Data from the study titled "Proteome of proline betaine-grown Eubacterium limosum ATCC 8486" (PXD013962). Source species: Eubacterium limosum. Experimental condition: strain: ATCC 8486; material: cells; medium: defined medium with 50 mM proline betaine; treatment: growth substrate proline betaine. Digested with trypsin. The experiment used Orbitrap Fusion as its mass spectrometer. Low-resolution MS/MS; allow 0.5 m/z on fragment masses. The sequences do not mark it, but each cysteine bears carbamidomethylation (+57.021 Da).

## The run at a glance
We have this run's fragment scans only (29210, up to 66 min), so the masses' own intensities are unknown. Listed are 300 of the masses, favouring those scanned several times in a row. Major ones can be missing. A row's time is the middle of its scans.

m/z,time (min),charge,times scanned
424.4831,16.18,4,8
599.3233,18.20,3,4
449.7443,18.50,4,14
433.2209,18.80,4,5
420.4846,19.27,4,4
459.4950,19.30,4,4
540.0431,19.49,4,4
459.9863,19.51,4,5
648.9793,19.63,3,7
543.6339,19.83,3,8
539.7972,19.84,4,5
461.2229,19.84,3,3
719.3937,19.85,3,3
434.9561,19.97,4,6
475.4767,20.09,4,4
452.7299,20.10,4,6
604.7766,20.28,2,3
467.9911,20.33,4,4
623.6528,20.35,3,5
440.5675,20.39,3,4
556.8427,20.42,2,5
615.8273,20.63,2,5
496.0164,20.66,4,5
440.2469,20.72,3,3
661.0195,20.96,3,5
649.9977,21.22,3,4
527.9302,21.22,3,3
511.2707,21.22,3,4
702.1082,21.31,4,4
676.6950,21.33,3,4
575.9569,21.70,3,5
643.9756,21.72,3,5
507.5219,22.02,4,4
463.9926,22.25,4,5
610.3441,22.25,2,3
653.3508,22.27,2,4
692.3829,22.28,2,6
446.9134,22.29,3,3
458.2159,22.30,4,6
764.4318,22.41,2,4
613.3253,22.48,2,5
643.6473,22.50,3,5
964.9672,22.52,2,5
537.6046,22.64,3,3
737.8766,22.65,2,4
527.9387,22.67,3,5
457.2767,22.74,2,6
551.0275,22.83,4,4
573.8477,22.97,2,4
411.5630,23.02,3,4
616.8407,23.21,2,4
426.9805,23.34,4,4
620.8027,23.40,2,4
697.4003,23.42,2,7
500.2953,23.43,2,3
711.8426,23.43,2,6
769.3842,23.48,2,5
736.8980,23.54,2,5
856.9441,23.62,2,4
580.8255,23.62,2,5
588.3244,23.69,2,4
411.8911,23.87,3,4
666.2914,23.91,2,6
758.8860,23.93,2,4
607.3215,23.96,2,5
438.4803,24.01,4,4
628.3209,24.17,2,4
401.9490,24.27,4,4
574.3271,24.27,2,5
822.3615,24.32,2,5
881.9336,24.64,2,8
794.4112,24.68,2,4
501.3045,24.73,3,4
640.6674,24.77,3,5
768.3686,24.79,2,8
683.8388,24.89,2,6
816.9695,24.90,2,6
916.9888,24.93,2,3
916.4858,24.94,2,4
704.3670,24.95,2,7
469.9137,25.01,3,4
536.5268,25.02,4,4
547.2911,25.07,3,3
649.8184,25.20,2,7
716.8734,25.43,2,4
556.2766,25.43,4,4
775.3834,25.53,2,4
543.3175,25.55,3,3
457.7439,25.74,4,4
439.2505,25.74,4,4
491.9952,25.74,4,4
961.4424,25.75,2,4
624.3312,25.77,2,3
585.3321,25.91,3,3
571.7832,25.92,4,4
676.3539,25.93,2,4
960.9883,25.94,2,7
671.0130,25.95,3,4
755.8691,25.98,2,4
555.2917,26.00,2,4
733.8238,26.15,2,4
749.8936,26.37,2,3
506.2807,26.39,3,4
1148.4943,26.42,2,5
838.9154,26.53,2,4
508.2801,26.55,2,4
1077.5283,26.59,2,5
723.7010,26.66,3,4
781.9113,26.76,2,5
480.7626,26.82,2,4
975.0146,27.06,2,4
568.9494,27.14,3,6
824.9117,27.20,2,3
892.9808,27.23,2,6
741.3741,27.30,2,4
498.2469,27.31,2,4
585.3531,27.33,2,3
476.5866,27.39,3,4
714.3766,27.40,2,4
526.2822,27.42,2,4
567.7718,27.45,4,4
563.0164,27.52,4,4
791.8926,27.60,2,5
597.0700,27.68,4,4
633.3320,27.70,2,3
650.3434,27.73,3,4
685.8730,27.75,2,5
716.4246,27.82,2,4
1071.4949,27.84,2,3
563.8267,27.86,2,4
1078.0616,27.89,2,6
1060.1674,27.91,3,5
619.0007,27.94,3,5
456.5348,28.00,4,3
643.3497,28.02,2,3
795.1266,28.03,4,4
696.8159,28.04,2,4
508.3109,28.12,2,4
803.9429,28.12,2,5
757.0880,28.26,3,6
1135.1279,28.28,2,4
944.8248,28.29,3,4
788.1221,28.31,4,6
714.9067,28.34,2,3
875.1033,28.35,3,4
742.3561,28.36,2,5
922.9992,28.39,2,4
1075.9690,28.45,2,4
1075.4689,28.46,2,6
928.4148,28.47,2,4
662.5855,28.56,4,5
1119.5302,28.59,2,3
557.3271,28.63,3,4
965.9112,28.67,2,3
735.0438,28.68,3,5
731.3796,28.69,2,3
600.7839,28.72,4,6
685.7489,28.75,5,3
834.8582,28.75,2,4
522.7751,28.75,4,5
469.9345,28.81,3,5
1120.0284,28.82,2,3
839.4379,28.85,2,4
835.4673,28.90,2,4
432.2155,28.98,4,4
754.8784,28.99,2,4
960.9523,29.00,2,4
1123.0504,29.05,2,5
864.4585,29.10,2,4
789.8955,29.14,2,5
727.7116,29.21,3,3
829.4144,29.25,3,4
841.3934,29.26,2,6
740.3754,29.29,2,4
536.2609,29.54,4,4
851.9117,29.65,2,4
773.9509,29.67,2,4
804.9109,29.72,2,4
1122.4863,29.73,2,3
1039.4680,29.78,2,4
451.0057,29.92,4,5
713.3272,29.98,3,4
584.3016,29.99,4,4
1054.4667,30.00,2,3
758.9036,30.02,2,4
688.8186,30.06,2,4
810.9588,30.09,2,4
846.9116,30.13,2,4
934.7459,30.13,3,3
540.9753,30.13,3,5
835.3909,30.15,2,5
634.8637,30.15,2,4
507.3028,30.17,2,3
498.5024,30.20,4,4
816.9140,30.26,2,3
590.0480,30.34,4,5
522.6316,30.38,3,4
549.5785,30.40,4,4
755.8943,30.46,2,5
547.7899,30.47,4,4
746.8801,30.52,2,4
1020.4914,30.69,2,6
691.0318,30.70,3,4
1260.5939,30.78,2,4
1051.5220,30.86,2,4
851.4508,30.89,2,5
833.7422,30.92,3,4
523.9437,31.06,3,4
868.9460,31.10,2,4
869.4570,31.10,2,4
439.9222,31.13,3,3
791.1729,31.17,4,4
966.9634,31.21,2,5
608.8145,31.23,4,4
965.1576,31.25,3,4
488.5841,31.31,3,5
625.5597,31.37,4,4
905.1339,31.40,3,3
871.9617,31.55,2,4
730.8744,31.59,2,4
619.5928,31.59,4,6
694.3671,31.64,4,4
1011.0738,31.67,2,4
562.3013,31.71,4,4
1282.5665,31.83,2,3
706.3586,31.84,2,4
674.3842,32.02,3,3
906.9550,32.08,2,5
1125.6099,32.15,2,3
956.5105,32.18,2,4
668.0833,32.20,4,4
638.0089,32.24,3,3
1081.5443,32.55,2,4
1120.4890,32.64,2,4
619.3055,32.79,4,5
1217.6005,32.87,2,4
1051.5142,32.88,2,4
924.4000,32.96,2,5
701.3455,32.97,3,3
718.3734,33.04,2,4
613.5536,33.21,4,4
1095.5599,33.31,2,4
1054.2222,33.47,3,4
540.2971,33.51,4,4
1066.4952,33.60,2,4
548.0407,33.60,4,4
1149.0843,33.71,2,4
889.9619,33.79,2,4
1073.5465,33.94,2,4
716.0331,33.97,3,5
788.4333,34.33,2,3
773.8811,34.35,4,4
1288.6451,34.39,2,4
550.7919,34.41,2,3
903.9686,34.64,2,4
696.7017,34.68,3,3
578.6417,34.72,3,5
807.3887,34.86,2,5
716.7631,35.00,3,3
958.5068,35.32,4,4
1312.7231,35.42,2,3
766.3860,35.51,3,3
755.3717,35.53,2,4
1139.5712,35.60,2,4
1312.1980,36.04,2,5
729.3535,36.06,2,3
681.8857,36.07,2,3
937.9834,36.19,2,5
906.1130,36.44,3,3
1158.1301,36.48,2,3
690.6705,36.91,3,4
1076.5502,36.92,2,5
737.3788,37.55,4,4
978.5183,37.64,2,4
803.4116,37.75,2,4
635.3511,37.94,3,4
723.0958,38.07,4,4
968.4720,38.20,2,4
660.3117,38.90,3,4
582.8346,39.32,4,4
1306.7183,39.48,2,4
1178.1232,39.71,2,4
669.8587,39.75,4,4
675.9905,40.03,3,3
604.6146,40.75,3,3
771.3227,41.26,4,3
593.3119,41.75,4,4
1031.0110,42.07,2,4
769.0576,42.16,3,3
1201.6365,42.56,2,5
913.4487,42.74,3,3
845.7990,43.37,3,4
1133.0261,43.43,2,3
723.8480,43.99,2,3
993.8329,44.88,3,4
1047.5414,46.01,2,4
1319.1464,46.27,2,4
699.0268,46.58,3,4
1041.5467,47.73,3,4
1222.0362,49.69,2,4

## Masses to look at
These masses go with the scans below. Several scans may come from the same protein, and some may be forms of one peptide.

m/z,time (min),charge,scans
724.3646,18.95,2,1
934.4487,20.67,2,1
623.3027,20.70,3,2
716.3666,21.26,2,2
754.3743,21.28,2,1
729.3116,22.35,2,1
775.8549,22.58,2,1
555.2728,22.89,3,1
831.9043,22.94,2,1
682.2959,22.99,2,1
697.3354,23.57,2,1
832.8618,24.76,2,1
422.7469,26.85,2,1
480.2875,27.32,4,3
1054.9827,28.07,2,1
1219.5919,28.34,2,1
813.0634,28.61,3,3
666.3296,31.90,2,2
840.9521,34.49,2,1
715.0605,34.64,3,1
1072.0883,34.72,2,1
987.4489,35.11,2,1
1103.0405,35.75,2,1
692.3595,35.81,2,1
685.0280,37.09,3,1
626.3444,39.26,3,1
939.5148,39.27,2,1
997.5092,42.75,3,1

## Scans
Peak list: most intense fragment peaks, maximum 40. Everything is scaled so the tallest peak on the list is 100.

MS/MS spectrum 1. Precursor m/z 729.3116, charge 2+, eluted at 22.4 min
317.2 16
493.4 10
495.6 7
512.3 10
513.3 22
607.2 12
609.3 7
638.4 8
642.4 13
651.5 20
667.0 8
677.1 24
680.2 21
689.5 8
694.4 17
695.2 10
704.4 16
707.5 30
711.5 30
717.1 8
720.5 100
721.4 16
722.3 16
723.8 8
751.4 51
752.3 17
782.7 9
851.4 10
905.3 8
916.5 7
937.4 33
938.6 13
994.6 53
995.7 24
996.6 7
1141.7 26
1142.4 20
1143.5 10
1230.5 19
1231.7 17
Rank 1: VGCFGGEGSTEAMR
Confidence in the match: 99%
Alternatives: -
Peak assignments: 317.2: b_3 | 607.2: y_5 | 651.5: y_12^2 | 680.2: y_13^2 | 689.5: b_7-18 | 694.4: y_6 | 707.5: b_7 | 720.5: precursor-18^2 | 751.4: y_7 | 752.3: y_7 13C | 851.4: b_9 | 937.4: y_9 | 938.6: y_9 13C | 994.6: y_10 | 995.7: y_10 13C | 1141.7: y_11

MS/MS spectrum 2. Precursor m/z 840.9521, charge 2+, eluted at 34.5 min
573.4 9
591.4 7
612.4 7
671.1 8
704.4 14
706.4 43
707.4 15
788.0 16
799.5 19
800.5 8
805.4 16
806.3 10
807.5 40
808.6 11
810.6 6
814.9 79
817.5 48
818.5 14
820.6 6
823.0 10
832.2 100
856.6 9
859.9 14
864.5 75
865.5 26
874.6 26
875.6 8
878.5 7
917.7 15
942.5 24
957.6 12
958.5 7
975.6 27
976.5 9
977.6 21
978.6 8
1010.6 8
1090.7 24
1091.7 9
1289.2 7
Rank 1: DFGATVLIGTPSYALR
Confidence in the match: 90%
Alternatives: -
Peak assignments: 573.4: b_6-18 | 704.4: b_7 | 706.4: y_6 | 707.4: y_6 13C | 799.5: b_8-18 | 807.5: y_7 | 808.6: y_7 13C | 817.5: b_8 | 818.5: b_8 13C | 832.2: precursor-18^2 | 856.6: b_9-18 | 864.5: y_8 | 865.5: y_8 13C | 874.6: b_9 | 875.6: b_9 13C | 957.6: b_10-18 | 958.5: b_10-18 13C | 975.6: b_10 | 976.5: b_10 13C | 977.6: y_9 | 978.6: y_9 13C | 1090.7: y_10 | 1091.7: y_10 13C

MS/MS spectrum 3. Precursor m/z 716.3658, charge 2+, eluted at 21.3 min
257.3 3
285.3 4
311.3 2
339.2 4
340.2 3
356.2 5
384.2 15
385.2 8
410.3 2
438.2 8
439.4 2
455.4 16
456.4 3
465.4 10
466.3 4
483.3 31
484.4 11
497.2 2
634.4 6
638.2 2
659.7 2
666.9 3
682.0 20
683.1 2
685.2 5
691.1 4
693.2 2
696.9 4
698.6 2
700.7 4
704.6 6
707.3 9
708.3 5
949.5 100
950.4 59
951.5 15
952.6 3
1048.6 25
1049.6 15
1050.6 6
Rank 1: VGAGVVPMSSGNTQK
Confidence in the match: 90%
Alternatives: -
Peak assignments: 285.3: b_4 | 356.2: a_5 | 384.2: b_5 | 455.4: a_6 | 465.4: b_6-18 | 466.3: b_6-18 13C | 483.3: b_6 | 484.4: b_6 13C | 634.4: y_6 | 666.9: y_14^2 | 707.3: precursor-18^2 | 949.5: y_9 | 950.4: y_9 13C | 1048.6: y_10 | 1049.6: y_10 13C

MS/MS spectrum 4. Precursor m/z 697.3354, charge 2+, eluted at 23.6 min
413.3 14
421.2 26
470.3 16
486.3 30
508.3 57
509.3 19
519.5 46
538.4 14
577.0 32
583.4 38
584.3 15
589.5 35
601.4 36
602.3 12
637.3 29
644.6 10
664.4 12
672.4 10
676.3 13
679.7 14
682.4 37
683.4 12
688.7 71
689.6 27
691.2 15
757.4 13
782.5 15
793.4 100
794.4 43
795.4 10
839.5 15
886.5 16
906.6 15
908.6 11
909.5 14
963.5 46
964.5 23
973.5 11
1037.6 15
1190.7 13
Rank 1: SETLGIVGESGCGK
Confidence in the match: 99%
Alternatives: -
Peak assignments: 413.3: b_4-18 | 421.2: y_4 | 470.3: b_5-18 | 508.3: y_5 | 509.3: y_5 13C | 583.4: b_6-18 | 584.3: b_6-18 13C | 589.5: y_12^2 | 601.4: b_6 | 602.3: b_6 13C | 637.3: y_6 | 676.3: y_7-18 | 682.4: b_7-18 | 683.4: b_7-18 13C | 688.7: precursor-18^2 | 757.4: b_8 | 793.4: y_8 | 794.4: y_8 13C | 886.5: b_9 | 906.6: y_9 | 963.5: y_10 | 964.5: y_10 13C | 973.5: b_10 | 1190.7: b_12

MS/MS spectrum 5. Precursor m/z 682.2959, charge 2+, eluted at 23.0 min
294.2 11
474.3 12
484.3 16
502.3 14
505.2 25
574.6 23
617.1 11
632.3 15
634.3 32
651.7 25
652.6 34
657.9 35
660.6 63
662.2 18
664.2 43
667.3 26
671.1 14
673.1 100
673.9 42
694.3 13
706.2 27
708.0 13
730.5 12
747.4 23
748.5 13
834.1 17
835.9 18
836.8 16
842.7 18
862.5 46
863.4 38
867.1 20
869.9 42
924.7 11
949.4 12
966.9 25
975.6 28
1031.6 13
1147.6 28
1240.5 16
Rank 1: TDGDIDLEGDADK
Confidence in the match: 99%
Alternatives: -
Peak assignments: 474.3: a_5 | 484.3: b_5-18 | 502.3: b_5 | 505.2: y_5 | 634.3: y_6 | 673.1: precursor-18^2 | 730.5: b_7 | 747.4: y_7 | 748.5: y_7 13C | 862.5: y_8 | 975.6: y_9 | 1031.6: b_10 | 1147.6: y_11

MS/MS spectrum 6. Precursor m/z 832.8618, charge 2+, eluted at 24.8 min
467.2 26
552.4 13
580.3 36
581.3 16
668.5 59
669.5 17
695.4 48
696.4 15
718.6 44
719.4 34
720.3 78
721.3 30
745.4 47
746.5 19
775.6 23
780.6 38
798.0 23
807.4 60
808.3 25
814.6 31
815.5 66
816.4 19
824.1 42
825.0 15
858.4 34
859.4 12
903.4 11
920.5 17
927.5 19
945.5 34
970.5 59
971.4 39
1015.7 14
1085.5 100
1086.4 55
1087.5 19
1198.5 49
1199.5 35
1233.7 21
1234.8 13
Rank 1: DITHLDYSPCACGR
Confidence in the match: 99%
Alternatives: -
Peak assignments: 467.2: b_4 | 552.4: a_5 | 580.3: b_5 | 581.3: b_5 13C | 668.5: y_11^2 | 695.4: b_6 | 696.4: b_6 13C | 720.3: y_6 | 721.3: y_6 13C | 775.6: y_13^2 | 807.4: y_7 | 808.3: y_7 13C | 824.1: precursor-18^2 | 858.4: b_7 | 859.4: b_7 13C | 927.5: b_8-18 | 945.5: b_8 | 970.5: y_8 | 971.4: y_8 13C | 1085.5: y_9 | 1086.4: y_9 13C | 1198.5: y_10 | 1199.5: y_10 13C

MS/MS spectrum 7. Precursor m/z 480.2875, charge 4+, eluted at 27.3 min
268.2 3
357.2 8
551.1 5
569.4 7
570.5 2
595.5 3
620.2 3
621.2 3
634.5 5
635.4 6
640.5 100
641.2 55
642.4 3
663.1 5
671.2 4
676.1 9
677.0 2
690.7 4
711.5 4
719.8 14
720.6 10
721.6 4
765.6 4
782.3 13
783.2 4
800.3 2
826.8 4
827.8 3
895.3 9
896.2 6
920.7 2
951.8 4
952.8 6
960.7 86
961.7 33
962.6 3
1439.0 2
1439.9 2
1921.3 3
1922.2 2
Rank 1: LHTILGIHPTIHLVEPK
Confidence in the match: 60%
Alternatives: -
Peak assignments: 635.4: b_6 | 671.2: y_12^2

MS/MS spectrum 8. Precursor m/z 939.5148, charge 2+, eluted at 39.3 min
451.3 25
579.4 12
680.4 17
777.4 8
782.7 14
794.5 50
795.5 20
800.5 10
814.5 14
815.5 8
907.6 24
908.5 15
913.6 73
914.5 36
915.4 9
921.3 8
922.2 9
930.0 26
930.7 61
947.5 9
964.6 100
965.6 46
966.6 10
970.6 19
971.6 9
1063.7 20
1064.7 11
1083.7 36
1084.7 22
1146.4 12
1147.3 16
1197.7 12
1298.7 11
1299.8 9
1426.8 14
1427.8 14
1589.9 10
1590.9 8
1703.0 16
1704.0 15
Rank 1: VLEIMDLVGLNTQYIR via the M+1 peak
Confidence in the match: 99%
Alternatives: -
Peak assignments: 451.3: y_3 | 579.4: y_4 | 680.4: y_5 | 777.4: y_6-17 | 794.5: y_6 | 795.5: y_6 13C | 814.5: b_7 | 815.5: b_7 13C | 907.6: y_7 | 908.5: y_7 13C | 913.6: b_8 | 914.5: b_8 13C | 930.0: precursor-18^2 | 947.5: y_8-17 | 964.6: y_8 | 965.6: y_8 13C | 970.6: b_9 | 971.6: b_9 13C | 1063.7: y_9 | 1064.7: y_9 13C | 1083.7: b_10 | 1084.7: b_10 13C | 1197.7: b_11 | 1298.7: b_12 | 1299.8: b_12 13C | 1426.8: b_13 | 1427.8: b_13 13C | 1589.9: b_14 | 1590.9: b_14 13C | 1703.0: b_15 | 1704.0: b_15 13C

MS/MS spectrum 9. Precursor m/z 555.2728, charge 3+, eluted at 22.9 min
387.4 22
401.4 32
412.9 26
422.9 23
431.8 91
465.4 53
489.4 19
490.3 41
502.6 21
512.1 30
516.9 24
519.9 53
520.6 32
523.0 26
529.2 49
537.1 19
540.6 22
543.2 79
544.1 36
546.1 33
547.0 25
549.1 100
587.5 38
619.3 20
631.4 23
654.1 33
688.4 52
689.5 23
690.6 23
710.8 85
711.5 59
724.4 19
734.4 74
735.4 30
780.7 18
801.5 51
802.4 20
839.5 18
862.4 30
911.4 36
Rank 1: KLEEMGIQDEDTVR via the M+1 peak
Confidence in the match: 99%
Alternatives: -
Peak assignments: 401.4: b_7^2 | 422.9: y_7-18^2 | 431.8: y_7^2 | 465.4: b_8^2 | 490.3: y_4 | 516.9: y_9^2 | 523.0: b_9^2 | 549.1: precursor-18^3 | 587.5: b_10^2 | 619.3: y_5 | 631.4: b_5 | 688.4: b_6 | 689.5: b_6 13C | 711.5: y_12^2 | 734.4: y_6 | 735.4: y_6 13C | 801.5: b_7 | 802.4: b_7 13C | 862.4: y_7

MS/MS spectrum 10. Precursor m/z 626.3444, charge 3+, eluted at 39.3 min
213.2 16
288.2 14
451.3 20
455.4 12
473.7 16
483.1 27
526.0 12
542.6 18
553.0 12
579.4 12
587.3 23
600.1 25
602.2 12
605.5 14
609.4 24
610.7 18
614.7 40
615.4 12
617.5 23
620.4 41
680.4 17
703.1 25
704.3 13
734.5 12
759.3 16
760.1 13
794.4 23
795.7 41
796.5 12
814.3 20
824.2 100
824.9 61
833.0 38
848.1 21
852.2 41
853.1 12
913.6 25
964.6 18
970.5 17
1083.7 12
Rank 1: VLEIMDLVGLNTQYIR
Confidence in the match: 99%
Alternatives: -
Peak assignments: 213.2: b_2 | 288.2: y_2 | 451.3: y_3 | 455.4: b_4 | 483.1: y_8^2 | 542.6: b_10^2 | 579.4: y_4 | 620.4: precursor-18^3 | 680.4: y_5 | 703.1: y_12-18^2 | 794.4: y_6 | 795.7: b_14^2 | 814.3: b_7 | 824.2: y_14-18^2 | 833.0: y_14^2 | 852.2: b_15^2 | 913.6: b_8 | 964.6: y_8 | 970.5: b_9 | 1083.7: b_10

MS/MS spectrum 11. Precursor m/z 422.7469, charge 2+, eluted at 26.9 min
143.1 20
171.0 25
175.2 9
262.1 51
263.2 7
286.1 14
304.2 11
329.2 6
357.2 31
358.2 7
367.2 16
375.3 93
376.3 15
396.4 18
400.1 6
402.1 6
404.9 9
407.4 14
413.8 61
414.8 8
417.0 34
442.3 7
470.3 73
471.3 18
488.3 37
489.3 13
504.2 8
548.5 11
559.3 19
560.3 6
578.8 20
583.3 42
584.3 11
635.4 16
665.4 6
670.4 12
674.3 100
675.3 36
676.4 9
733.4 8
Rank 1: GIDALLSR
Confidence in the match: 99%
Alternatives: -
Peak assignments: 143.1: a_2 | 171.0: b_2 | 175.2: y_1 | 262.1: y_2 | 286.1: b_3 | 357.2: b_4 | 375.3: y_3 | 376.3: y_3 13C | 413.8: precursor-18^2 | 442.3: a_5 | 470.3: b_5 | 488.3: y_4 | 489.3: y_4 13C | 559.3: y_5 | 560.3: y_5 13C | 583.3: b_6 | 584.3: b_6 13C | 670.4: b_7 | 674.3: y_6 | 675.3: y_6 13C

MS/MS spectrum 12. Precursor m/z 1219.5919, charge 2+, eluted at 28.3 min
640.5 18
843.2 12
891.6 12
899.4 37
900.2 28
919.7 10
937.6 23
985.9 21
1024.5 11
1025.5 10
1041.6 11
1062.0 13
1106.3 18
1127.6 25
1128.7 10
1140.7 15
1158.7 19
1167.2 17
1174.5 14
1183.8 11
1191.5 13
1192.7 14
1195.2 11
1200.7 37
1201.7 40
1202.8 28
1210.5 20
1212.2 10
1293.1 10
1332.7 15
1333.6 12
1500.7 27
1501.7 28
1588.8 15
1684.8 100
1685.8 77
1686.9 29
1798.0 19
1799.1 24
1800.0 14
Rank 1: IILQGDLPSPANPPSGCCFHTR via the M+1 peak
Confidence in the match: 90%
Alternatives: -
Peak assignments: 640.5: b_6 | 843.2: y_15^2 | 899.4: y_16^2 | 919.7: b_9-18 | 937.6: b_9 | 1024.5: y_8 | 1106.3: y_20^2 | 1200.7: y_10-18 | 1201.7: b_12-18 | 1210.5: precursor-18^2 | 1332.7: y_11 | 1333.6: y_11 13C | 1500.7: y_13 | 1501.7: y_13 13C | 1684.8: y_15 | 1685.8: y_15 13C | 1798.0: y_16 | 1799.1: y_16 13C

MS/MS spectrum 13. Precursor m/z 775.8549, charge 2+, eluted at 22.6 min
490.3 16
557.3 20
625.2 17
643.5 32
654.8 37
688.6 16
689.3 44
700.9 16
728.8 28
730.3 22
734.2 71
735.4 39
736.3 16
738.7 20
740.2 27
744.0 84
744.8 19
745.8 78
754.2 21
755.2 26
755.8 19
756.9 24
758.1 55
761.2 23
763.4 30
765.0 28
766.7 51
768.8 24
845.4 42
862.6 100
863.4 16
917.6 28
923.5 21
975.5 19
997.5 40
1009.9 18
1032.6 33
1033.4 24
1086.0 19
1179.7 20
Rank 1: LEEM(+15.99)GIQDEDTVR
Confidence in the match: 99%
Alternatives: -
Peak assignments: 490.3: y_4 | 654.8: y_11^2 | 689.3: b_6 | 734.2: y_6 | 766.7: precursor-18^2 | 862.6: y_7 | 863.4: y_7 13C | 975.5: y_8 | 1032.6: y_9 | 1033.4: y_9 13C | 1179.7: y_10

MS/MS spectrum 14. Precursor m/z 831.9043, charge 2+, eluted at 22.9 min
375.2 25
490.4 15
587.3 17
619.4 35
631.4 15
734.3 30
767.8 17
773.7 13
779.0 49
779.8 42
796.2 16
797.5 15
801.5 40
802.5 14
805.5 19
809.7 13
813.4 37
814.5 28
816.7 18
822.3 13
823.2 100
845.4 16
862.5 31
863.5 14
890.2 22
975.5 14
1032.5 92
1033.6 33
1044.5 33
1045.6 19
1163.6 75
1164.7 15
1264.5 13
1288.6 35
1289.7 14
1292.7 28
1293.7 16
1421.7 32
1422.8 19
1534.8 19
Relative to scan 13, this peptide measures about 112.10 Da heavier. Shared peaks include scan 13's y_4, y_6, y_7, y_8 and y_9. Moved by the same mass: scan 13's b_6 to 801.5 (b_7 here).
Rank 1: KLEEMGIQDEDTVR
Confidence in the match: 99%
Alternatives: -
Peak assignments: 375.2: y_3 | 490.4: y_4 | 587.3: b_10^2 | 619.4: y_5 | 631.4: b_5 | 734.3: y_6 | 767.8: y_13^2 | 801.5: b_7 | 802.5: b_7 13C | 823.2: precursor-18^2 | 845.4: y_7-17 | 862.5: y_7 | 863.5: y_7 13C | 975.5: y_8 | 1032.5: y_9 | 1033.6: y_9 13C | 1044.5: b_9 | 1045.6: b_9 13C | 1163.6: y_10 | 1164.7: y_10 13C | 1288.6: b_11 | 1289.7: b_11 13C | 1292.7: y_11 | 1293.7: y_11 13C | 1421.7: y_12 | 1422.8: y_12 13C | 1534.8: y_13

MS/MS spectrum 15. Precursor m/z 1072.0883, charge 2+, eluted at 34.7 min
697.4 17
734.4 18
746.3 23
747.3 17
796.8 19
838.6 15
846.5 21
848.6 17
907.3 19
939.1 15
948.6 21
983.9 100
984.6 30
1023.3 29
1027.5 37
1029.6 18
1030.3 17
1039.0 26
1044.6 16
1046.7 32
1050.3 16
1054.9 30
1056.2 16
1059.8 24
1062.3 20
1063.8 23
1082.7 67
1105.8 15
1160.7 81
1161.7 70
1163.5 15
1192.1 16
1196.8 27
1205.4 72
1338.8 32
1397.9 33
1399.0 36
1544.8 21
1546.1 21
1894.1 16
Rank 1: IANYHFTTIVPNLGVVAWK
Confidence in the match: 90%
Alternatives: -
Peak assignments: 746.3: b_6 | 948.6: b_8 | 983.9: y_9 | 1044.6: b_9-17 | 1082.7: y_10 | 1160.7: b_10 | 1161.7: b_10 13C | 1397.9: y_13 | 1399.0: y_13 13C | 1544.8: y_14

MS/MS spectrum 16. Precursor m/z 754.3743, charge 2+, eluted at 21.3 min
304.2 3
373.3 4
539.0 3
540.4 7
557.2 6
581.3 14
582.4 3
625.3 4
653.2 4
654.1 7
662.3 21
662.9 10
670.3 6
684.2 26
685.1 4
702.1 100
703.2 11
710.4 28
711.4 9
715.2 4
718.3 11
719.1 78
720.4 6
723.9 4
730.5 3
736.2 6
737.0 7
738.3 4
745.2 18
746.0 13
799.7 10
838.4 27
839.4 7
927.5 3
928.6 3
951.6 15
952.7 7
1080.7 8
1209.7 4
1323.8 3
Rank 1: AINEELKEYNER
Confidence in the match: 99%
Alternatives: -
Peak assignments: 304.2: y_2 | 540.4: b_5-17 | 557.2: b_5 | 581.3: y_4 | 582.4: y_4 13C | 662.3: y_10^2 | 670.3: b_6 | 710.4: y_5 | 711.4: y_5 13C | 719.1: y_11^2 | 745.2: precursor-18^2 | 838.4: y_6 | 839.4: y_6 13C | 927.5: b_8 | 951.6: y_7 | 952.7: y_7 13C | 1080.7: y_8 | 1209.7: y_9 | 1323.8: y_10

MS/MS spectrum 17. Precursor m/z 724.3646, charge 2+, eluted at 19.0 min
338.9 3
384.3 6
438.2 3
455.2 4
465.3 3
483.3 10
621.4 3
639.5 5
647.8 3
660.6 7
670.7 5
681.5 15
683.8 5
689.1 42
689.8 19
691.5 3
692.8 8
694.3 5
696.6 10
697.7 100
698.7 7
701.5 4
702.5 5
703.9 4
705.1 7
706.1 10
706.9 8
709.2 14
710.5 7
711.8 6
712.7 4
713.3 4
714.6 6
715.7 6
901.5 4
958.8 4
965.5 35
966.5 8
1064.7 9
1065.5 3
Relative to scan 3, the neutral mass is about 16.00 Da heavier. The peaks in common include scan 3's b_5 and b_6. Moved by the same mass: that scan's y_9 to 965.5, y_10 to 1064.7.
Rank 1: VGAGVVPM(+15.99)SSGNTQK
Confidence in the match: 90%
Alternatives: -
Peak assignments: 384.3: b_5 | 465.3: b_6-18 | 483.3: b_6 | 709.2: b_8-18 | 901.5: b_10 | 965.5: y_9 | 966.5: y_9 13C | 1064.7: y_10 | 1065.5: y_10 13C

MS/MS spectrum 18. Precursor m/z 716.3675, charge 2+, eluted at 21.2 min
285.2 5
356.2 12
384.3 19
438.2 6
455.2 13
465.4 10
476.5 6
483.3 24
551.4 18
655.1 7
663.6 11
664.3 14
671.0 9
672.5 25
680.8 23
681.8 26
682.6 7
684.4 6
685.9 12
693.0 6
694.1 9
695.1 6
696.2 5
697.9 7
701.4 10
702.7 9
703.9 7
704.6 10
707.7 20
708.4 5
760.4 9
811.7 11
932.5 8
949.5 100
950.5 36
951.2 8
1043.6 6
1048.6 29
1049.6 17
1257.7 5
Same precursor as scan 3 and at about the same time. The peaks in common include scan 3's b_4, b_5, b_6, y_9 and y_10.
Rank 1: VGAGVVPMSSGNTQK
Confidence in the match: 60%
Alternatives: -
Peak assignments: 285.2: b_4 | 356.2: a_5 | 384.3: b_5 | 455.2: a_6 | 465.4: b_6-18 | 483.3: b_6 | 707.7: precursor-18^2 | 932.5: y_9-17 | 949.5: y_9 | 950.5: y_9 13C | 1048.6: y_10 | 1049.6: y_10 13C

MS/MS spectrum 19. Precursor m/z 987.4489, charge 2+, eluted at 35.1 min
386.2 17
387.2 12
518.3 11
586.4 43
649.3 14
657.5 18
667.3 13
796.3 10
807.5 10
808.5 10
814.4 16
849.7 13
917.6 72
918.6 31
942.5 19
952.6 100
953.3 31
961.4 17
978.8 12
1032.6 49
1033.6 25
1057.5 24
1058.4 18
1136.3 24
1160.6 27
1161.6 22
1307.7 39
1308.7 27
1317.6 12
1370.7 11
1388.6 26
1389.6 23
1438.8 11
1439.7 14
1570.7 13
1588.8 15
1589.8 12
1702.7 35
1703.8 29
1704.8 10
Rank 1: EFQMMFQDPYASLNPR
Confidence in the match: 99%
Alternatives: -
Peak assignments: 386.2: y_3 | 518.3: b_4-18 | 586.4: y_5 | 649.3: b_5-18 | 657.5: y_6 | 667.3: b_5 | 796.3: b_6-18 | 814.4: b_6 | 849.7: y_14^2 | 917.6: y_8 | 918.6: y_8 13C | 942.5: b_7 | 978.8: precursor-18^2 | 1032.6: y_9 | 1033.6: y_9 13C | 1057.5: b_8 | 1058.4: b_8 13C | 1160.6: y_10 | 1161.6: y_10 13C | 1307.7: y_11 | 1308.7: y_11 13C | 1317.6: b_10 | 1370.7: b_11-18 | 1388.6: b_11 | 1389.6: b_11 13C | 1438.8: y_12 | 1570.7: b_13-18 | 1588.8: b_13 | 1589.8: b_13 13C | 1702.7: b_14 | 1703.8: b_14 13C

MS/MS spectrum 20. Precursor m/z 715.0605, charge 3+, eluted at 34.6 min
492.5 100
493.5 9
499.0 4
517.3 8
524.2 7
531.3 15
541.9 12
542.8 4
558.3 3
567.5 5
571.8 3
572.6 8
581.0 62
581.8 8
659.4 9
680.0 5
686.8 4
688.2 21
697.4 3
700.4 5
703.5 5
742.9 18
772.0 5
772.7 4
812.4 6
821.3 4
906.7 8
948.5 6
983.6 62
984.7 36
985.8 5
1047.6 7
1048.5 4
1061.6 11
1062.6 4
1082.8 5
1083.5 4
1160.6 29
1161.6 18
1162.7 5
Same neutral mass as scan 15, in a different charge state and at about the same time. Recurring here: scan 15's b_8, b_10, y_9 and y_10.
Rank 1: IANYHFTTIVPNLGVVAWK
Confidence in the match: 90%
Alternatives: -
Peak assignments: 492.5: y_9^2 | 531.3: b_9^2 | 541.9: y_10^2 | 581.0: b_10^2 | 659.4: y_6 | 742.9: b_13^2 | 948.5: b_8 | 983.6: y_9 | 984.7: y_9 13C | 1061.6: b_9 | 1062.6: b_9 13C | 1082.8: y_10 | 1160.6: b_10 | 1161.6: b_10 13C

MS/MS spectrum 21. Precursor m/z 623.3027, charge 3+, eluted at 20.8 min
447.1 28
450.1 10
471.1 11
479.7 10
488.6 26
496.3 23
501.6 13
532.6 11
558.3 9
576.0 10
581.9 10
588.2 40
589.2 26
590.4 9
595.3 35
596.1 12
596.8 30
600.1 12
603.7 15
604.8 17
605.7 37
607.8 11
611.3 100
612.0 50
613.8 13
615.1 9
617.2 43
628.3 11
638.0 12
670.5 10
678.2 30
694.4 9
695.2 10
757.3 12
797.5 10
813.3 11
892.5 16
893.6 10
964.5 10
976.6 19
Rank 1: YHASSGTTGNPTVVGYTR
Confidence in the match: 90%
Alternatives: -
Peak assignments: 496.3: y_4 | 532.6: y_10^2 | 588.2: b_12^2 | 595.3: y_5 | 596.1: y_5 13C | 617.2: precursor-18^3 | 694.4: y_6 | 892.5: y_8 | 893.6: y_8 13C | 976.6: b_10

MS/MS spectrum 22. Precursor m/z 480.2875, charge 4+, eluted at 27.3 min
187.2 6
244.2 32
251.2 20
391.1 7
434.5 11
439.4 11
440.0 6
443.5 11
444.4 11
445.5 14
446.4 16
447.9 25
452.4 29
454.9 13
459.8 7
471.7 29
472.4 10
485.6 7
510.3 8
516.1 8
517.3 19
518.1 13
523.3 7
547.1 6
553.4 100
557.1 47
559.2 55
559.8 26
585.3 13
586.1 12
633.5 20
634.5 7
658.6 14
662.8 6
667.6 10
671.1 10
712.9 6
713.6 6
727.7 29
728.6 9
Rank 1: LHTILGIHPTIHLVEPK
Confidence in the match: 99%
Alternatives: -
Peak assignments: 187.2: y_3^2 | 244.2: y_2 | 251.2: b_2 | 391.1: y_10^3 | 434.5: b_8-18^2 | 443.5: b_8^2 | 445.5: b_12^3 | 447.9: y_12^3 | 459.8: y_8-18^2 | 472.4: y_4 | 485.6: y_13^3 | 516.1: b_14^3 | 517.3: y_9^2 or y_14-18^3 | 523.3: y_14^3 | 557.1: y_15^3 | 559.2: b_15^3 | 585.3: y_5 | 658.6: b_12-18^2 | 667.6: b_12^2 | 671.1: y_12^2 | 727.7: y_13^2

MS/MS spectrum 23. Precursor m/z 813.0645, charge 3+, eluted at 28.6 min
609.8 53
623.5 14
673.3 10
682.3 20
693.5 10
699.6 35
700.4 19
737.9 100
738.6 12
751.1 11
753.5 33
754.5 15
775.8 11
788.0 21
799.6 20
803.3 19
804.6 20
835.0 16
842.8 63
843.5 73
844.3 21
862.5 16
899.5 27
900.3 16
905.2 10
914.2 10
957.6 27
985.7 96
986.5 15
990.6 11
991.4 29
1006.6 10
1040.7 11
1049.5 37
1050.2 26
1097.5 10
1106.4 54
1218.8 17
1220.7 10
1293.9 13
Rank 1: IILQGDLPSPANPPSGCCFHTR
Confidence in the match: 90%
Alternatives: -
Peak assignments: 693.5: y_12-18^2 | 737.9: y_20^3 | 751.1: b_15^2 or y_13^2 | 753.5: b_7 | 754.5: b_7 13C | 842.8: y_15^2 | 899.5: y_16^2 | 985.7: y_18^2 | 1049.5: y_19^2 | 1106.4: y_20^2

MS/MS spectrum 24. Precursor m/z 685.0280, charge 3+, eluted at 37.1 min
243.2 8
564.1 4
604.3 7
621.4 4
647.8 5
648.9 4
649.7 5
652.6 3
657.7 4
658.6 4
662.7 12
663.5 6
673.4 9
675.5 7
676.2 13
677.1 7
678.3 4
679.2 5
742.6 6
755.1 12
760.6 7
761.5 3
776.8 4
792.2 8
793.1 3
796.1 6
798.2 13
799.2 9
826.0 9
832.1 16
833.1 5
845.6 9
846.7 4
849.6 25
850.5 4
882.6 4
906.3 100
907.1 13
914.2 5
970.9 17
Rank 1: IEIDVEVIDHDLLDSVTK
Confidence in the match: 90%
Alternatives: -
Peak assignments: 243.2: b_2 | 662.7: y_6 | 663.5: y_6 13C | 679.2: precursor-18^3 | 742.6: y_13^2 | 792.2: y_14^2 | 849.6: y_15^2 | 906.3: y_16^2 | 970.9: y_17^2

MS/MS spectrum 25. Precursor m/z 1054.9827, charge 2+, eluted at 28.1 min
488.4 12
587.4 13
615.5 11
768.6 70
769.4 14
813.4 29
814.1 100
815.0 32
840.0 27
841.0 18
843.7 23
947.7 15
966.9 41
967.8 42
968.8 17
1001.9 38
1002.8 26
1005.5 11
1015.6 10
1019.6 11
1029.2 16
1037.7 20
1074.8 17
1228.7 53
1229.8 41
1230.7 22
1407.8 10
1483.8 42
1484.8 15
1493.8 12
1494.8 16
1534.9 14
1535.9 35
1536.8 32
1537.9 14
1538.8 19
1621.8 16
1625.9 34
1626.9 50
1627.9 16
Rank 1: ILCDLSEDSESCIVAQGGR
Confidence in the match: 90%
Alternatives: -
Peak assignments: 488.4: y_5 | 587.4: y_6 | 615.5: b_5 | 813.4: b_7-18 | 947.7: y_9 | 1005.5: a_9 | 1015.6: b_9-18 | 1407.8: y_13 | 1494.8: y_14 | 1621.8: b_14

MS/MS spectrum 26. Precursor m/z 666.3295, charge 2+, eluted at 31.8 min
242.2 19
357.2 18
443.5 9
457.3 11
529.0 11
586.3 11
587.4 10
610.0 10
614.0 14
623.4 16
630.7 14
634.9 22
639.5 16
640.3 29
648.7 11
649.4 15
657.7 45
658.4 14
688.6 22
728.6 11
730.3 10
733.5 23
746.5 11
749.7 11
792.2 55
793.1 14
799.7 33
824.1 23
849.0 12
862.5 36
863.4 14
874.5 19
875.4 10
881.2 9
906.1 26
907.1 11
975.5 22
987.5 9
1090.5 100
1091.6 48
Rank 1: LQDIEFEYFK
Confidence in the match: 99%
Alternatives: -
Peak assignments: 242.2: b_2 | 357.2: b_3 | 457.3: y_3 | 586.3: y_4 | 610.0: y_9^2 | 657.7: precursor-18^2 | 733.5: y_5 | 746.5: b_6 | 862.5: y_6 | 863.4: y_6 13C | 975.5: y_7 | 1090.5: y_8 | 1091.6: y_8 13C

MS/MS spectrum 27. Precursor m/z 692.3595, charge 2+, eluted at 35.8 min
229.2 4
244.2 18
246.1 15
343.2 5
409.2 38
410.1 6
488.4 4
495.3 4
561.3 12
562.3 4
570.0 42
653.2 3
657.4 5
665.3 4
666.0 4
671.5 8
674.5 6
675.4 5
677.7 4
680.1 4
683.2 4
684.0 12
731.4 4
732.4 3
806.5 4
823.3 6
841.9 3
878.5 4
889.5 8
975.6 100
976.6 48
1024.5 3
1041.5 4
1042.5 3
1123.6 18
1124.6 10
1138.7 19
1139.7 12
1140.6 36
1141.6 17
Rank 1: MNYPFGLFAVPK
Confidence in the match: 99%
Alternatives: -
Peak assignments: 229.2: b_2-17 | 244.2: y_2 | 246.1: b_2 | 343.2: y_3 | 409.2: b_3 | 410.1: b_3 13C | 488.4: y_9^2 | 561.3: y_5 | 562.3: y_5 13C | 570.0: y_10^2 | 653.2: b_5 | 657.4: y_6-17 | 674.5: y_6 | 731.4: y_7 | 806.5: b_7-17 | 823.3: b_7 | 878.5: y_8 | 975.6: y_9 | 976.6: y_9 13C | 1024.5: b_9-17 | 1041.5: b_9 | 1042.5: b_9 13C | 1123.6: b_10-17 | 1124.6: b_10-17 13C | 1138.7: y_10 | 1139.7: y_10 13C | 1140.6: b_10 | 1141.6: b_10 13C

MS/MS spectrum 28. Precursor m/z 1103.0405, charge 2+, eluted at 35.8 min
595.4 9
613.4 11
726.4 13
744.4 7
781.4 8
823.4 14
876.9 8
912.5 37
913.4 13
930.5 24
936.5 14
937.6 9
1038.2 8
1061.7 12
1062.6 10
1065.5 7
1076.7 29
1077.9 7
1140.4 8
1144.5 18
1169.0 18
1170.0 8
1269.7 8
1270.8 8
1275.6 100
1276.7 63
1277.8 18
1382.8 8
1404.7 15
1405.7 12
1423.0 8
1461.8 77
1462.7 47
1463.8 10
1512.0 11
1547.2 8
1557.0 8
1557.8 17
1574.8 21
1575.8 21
Rank 1: MTVGEIIGEPLEIQTDMNSK
Confidence in the match: 90%
Alternatives: -
Peak assignments: 613.4: b_6-18 | 726.4: b_7-18 | 744.4: b_7 | 823.4: y_7 | 912.5: b_9-18 | 913.4: b_9-18 13C | 930.5: b_9 | 936.5: y_8 | 937.6: y_8 13C | 1065.5: y_9 | 1269.7: b_12 | 1270.8: b_12 13C | 1275.6: y_11 | 1276.7: y_11 13C | 1382.8: b_13 | 1404.7: y_12 | 1405.7: y_12 13C | 1461.8: y_13 | 1462.7: y_13 13C | 1557.8: y_14-17 | 1574.8: y_14 | 1575.8: y_14 13C

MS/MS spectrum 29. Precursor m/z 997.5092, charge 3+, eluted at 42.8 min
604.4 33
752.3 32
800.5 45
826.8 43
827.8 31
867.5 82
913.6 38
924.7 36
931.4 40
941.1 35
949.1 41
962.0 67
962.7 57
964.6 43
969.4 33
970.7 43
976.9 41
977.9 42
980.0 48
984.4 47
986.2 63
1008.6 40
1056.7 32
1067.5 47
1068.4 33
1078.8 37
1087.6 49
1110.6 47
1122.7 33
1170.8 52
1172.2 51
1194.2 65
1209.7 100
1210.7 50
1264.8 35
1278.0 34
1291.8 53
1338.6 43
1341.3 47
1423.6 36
Rank 1: VIQLLDEIGEVEPIFEVEADEDVVYK
Confidence in the match: 90%
Alternatives: -
Peak assignments: 752.3: y_6 | 826.8: y_14^2 | 867.5: y_7 | 941.1: y_16^2 | 1067.5: y_9 | 1068.4: y_9 13C | 1110.6: b_10 | 1209.7: b_11 | 1210.7: b_11 13C | 1291.8: b_23^2 | 1341.3: b_24^2

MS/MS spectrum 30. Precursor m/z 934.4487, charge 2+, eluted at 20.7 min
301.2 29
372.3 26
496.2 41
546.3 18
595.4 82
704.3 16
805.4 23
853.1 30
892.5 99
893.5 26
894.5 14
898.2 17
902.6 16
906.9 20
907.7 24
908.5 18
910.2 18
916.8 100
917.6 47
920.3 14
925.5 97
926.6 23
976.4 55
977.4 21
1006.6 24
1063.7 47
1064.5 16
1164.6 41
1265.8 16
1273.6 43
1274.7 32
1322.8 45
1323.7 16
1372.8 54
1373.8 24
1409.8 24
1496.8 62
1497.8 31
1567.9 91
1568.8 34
The same neutral mass as scan 21, in a different charge state and at about the same time. Shared peaks include scan 21's b_10, y_4, y_5 and y_8.
Rank 1: YHASSGTTGNPTVVGYTR
Confidence in the match: 99%
Alternatives: -
Peak assignments: 301.2: b_2 | 372.3: b_3 | 496.2: y_4 | 546.3: b_5 | 595.4: y_5 | 704.3: b_7 | 805.4: b_8 | 853.1: y_17^2 | 892.5: y_8 | 893.5: y_8 13C | 925.5: precursor-18^2 | 976.4: b_10 | 977.4: b_10 13C | 1006.6: y_9 | 1063.7: y_10 | 1064.5: y_10 13C | 1164.6: y_11 | 1265.8: y_12 | 1273.6: b_13 | 1274.7: b_13 13C | 1322.8: y_13 | 1323.7: y_13 13C | 1372.8: b_14 | 1373.8: b_14 13C | 1409.8: y_14 | 1496.8: y_15 | 1497.8: y_15 13C | 1567.9: y_16 | 1568.8: y_16 13C

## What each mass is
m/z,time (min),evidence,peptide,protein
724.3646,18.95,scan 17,VGAGVVPM(+15.99)SSGNTQK,Phenylacetate-coenzyme A ligase (A0AAC9QWK8)
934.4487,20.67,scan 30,YHASSGTTGNPTVVGYTR,Phenylacetate-coenzyme A ligase (A0AAC9QWK8)
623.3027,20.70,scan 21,YHASSGTTGNPTVVGYTR,Phenylacetate-coenzyme A ligase (A0AAC9QWK8)
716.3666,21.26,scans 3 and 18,VGAGVVPMSSGNTQK,Phenylacetate-coenzyme A ligase (A0AAC9QWK8)
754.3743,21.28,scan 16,AINEELKEYNER,obg
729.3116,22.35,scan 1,VGCFGGEGSTEAMR,Phenylacetate-coenzyme A ligase (A0AAC9QWK8)
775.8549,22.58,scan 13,LEEM(+15.99)GIQDEDTVR,obg
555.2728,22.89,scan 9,KLEEMGIQDEDTVR via the M+1 peak,obg
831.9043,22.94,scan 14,KLEEMGIQDEDTVR,obg
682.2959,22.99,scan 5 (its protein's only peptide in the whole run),TDGDIDLEGDADK,histidine kinase (A0ABT5ULI8) (rests on one peptide)
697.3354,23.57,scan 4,SETLGIVGESGCGK,ABC transporter ATP-binding protein (A0A1H0VS15)
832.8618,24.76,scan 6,DITHLDYSPCACGR,Phenylacetate-coenzyme A ligase (A0AAC9QWK8)
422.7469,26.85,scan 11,GIDALLSR,obg
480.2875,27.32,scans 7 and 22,LHTILGIHPTIHLVEPK,Phenylacetate-coenzyme A ligase (A0AAC9QWK8)
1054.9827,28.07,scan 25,ILCDLSEDSESCIVAQGGR,obg
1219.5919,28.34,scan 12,IILQGDLPSPANPPSGCCFHTR via the M+1 peak,ABC transporter ATP-binding protein (A0A1H0VS15)
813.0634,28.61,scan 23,IILQGDLPSPANPPSGCCFHTR,ABC transporter ATP-binding protein (A0A1H0VS15)
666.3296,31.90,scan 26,LQDIEFEYFK,obg
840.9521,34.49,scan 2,DFGATVLIGTPSYALR,Phenylacetate-coenzyme A ligase (A0AAC9QWK8)
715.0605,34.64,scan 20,IANYHFTTIVPNLGVVAWK,obg
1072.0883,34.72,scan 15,IANYHFTTIVPNLGVVAWK,obg
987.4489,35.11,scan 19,EFQMMFQDPYASLNPR,ABC transporter ATP-binding protein (A0A1H0VS15)
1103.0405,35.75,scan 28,MTVGEIIGEPLEIQTDMNSK,ABC transporter ATP-binding protein (A0A1H0VS15)
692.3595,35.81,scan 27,MNYPFGLFAVPK,Phenylacetate-coenzyme A ligase (A0AAC9QWK8)
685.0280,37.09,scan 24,IEIDVEVIDHDLLDSVTK,Phenylacetate-coenzyme A ligase (A0AAC9QWK8)
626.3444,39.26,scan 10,VLEIMDLVGLNTQYIR,ABC transporter ATP-binding protein (A0A1H0VS15)
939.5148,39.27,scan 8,VLEIMDLVGLNTQYIR via the M+1 peak,ABC transporter ATP-binding protein (A0A1H0VS15)
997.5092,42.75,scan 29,VIQLLDEIGEVEPIFEVEADEDVVYK,obg

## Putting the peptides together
- Scans 1, 2, 3, 6, 17, 21, 22, 24, 27 and 30: 8 peptides of Phenylacetate-coenzyme A ligase (B2M23_18575, A0AAC9QWK8). These scans cover residues 69-80, 86-103, 150-164, 171-186, 206-219, 301-314, 369-386 and 398-414 of its 433 residues. Scans 7 and 18 may belong here too.
- Scans 4, 8, 10, 12, 19, 23 and 28: 5 peptides of ABC transporter ATP-binding protein (B2M23_13695, A0A1H0VS15). These scans cover residues 46-59, 98-133, 139-154 and 274-295 of its 326 residues.
- Scans 9, 11, 13, 14, 15, 16, 20, 25, 26 and 29: 8 peptides of GTPase Obg (obg, A0AAC9QW74). These scans cover residues 103-121, 185-203, 260-271, 317-350 and 403-426 of its 426 residues.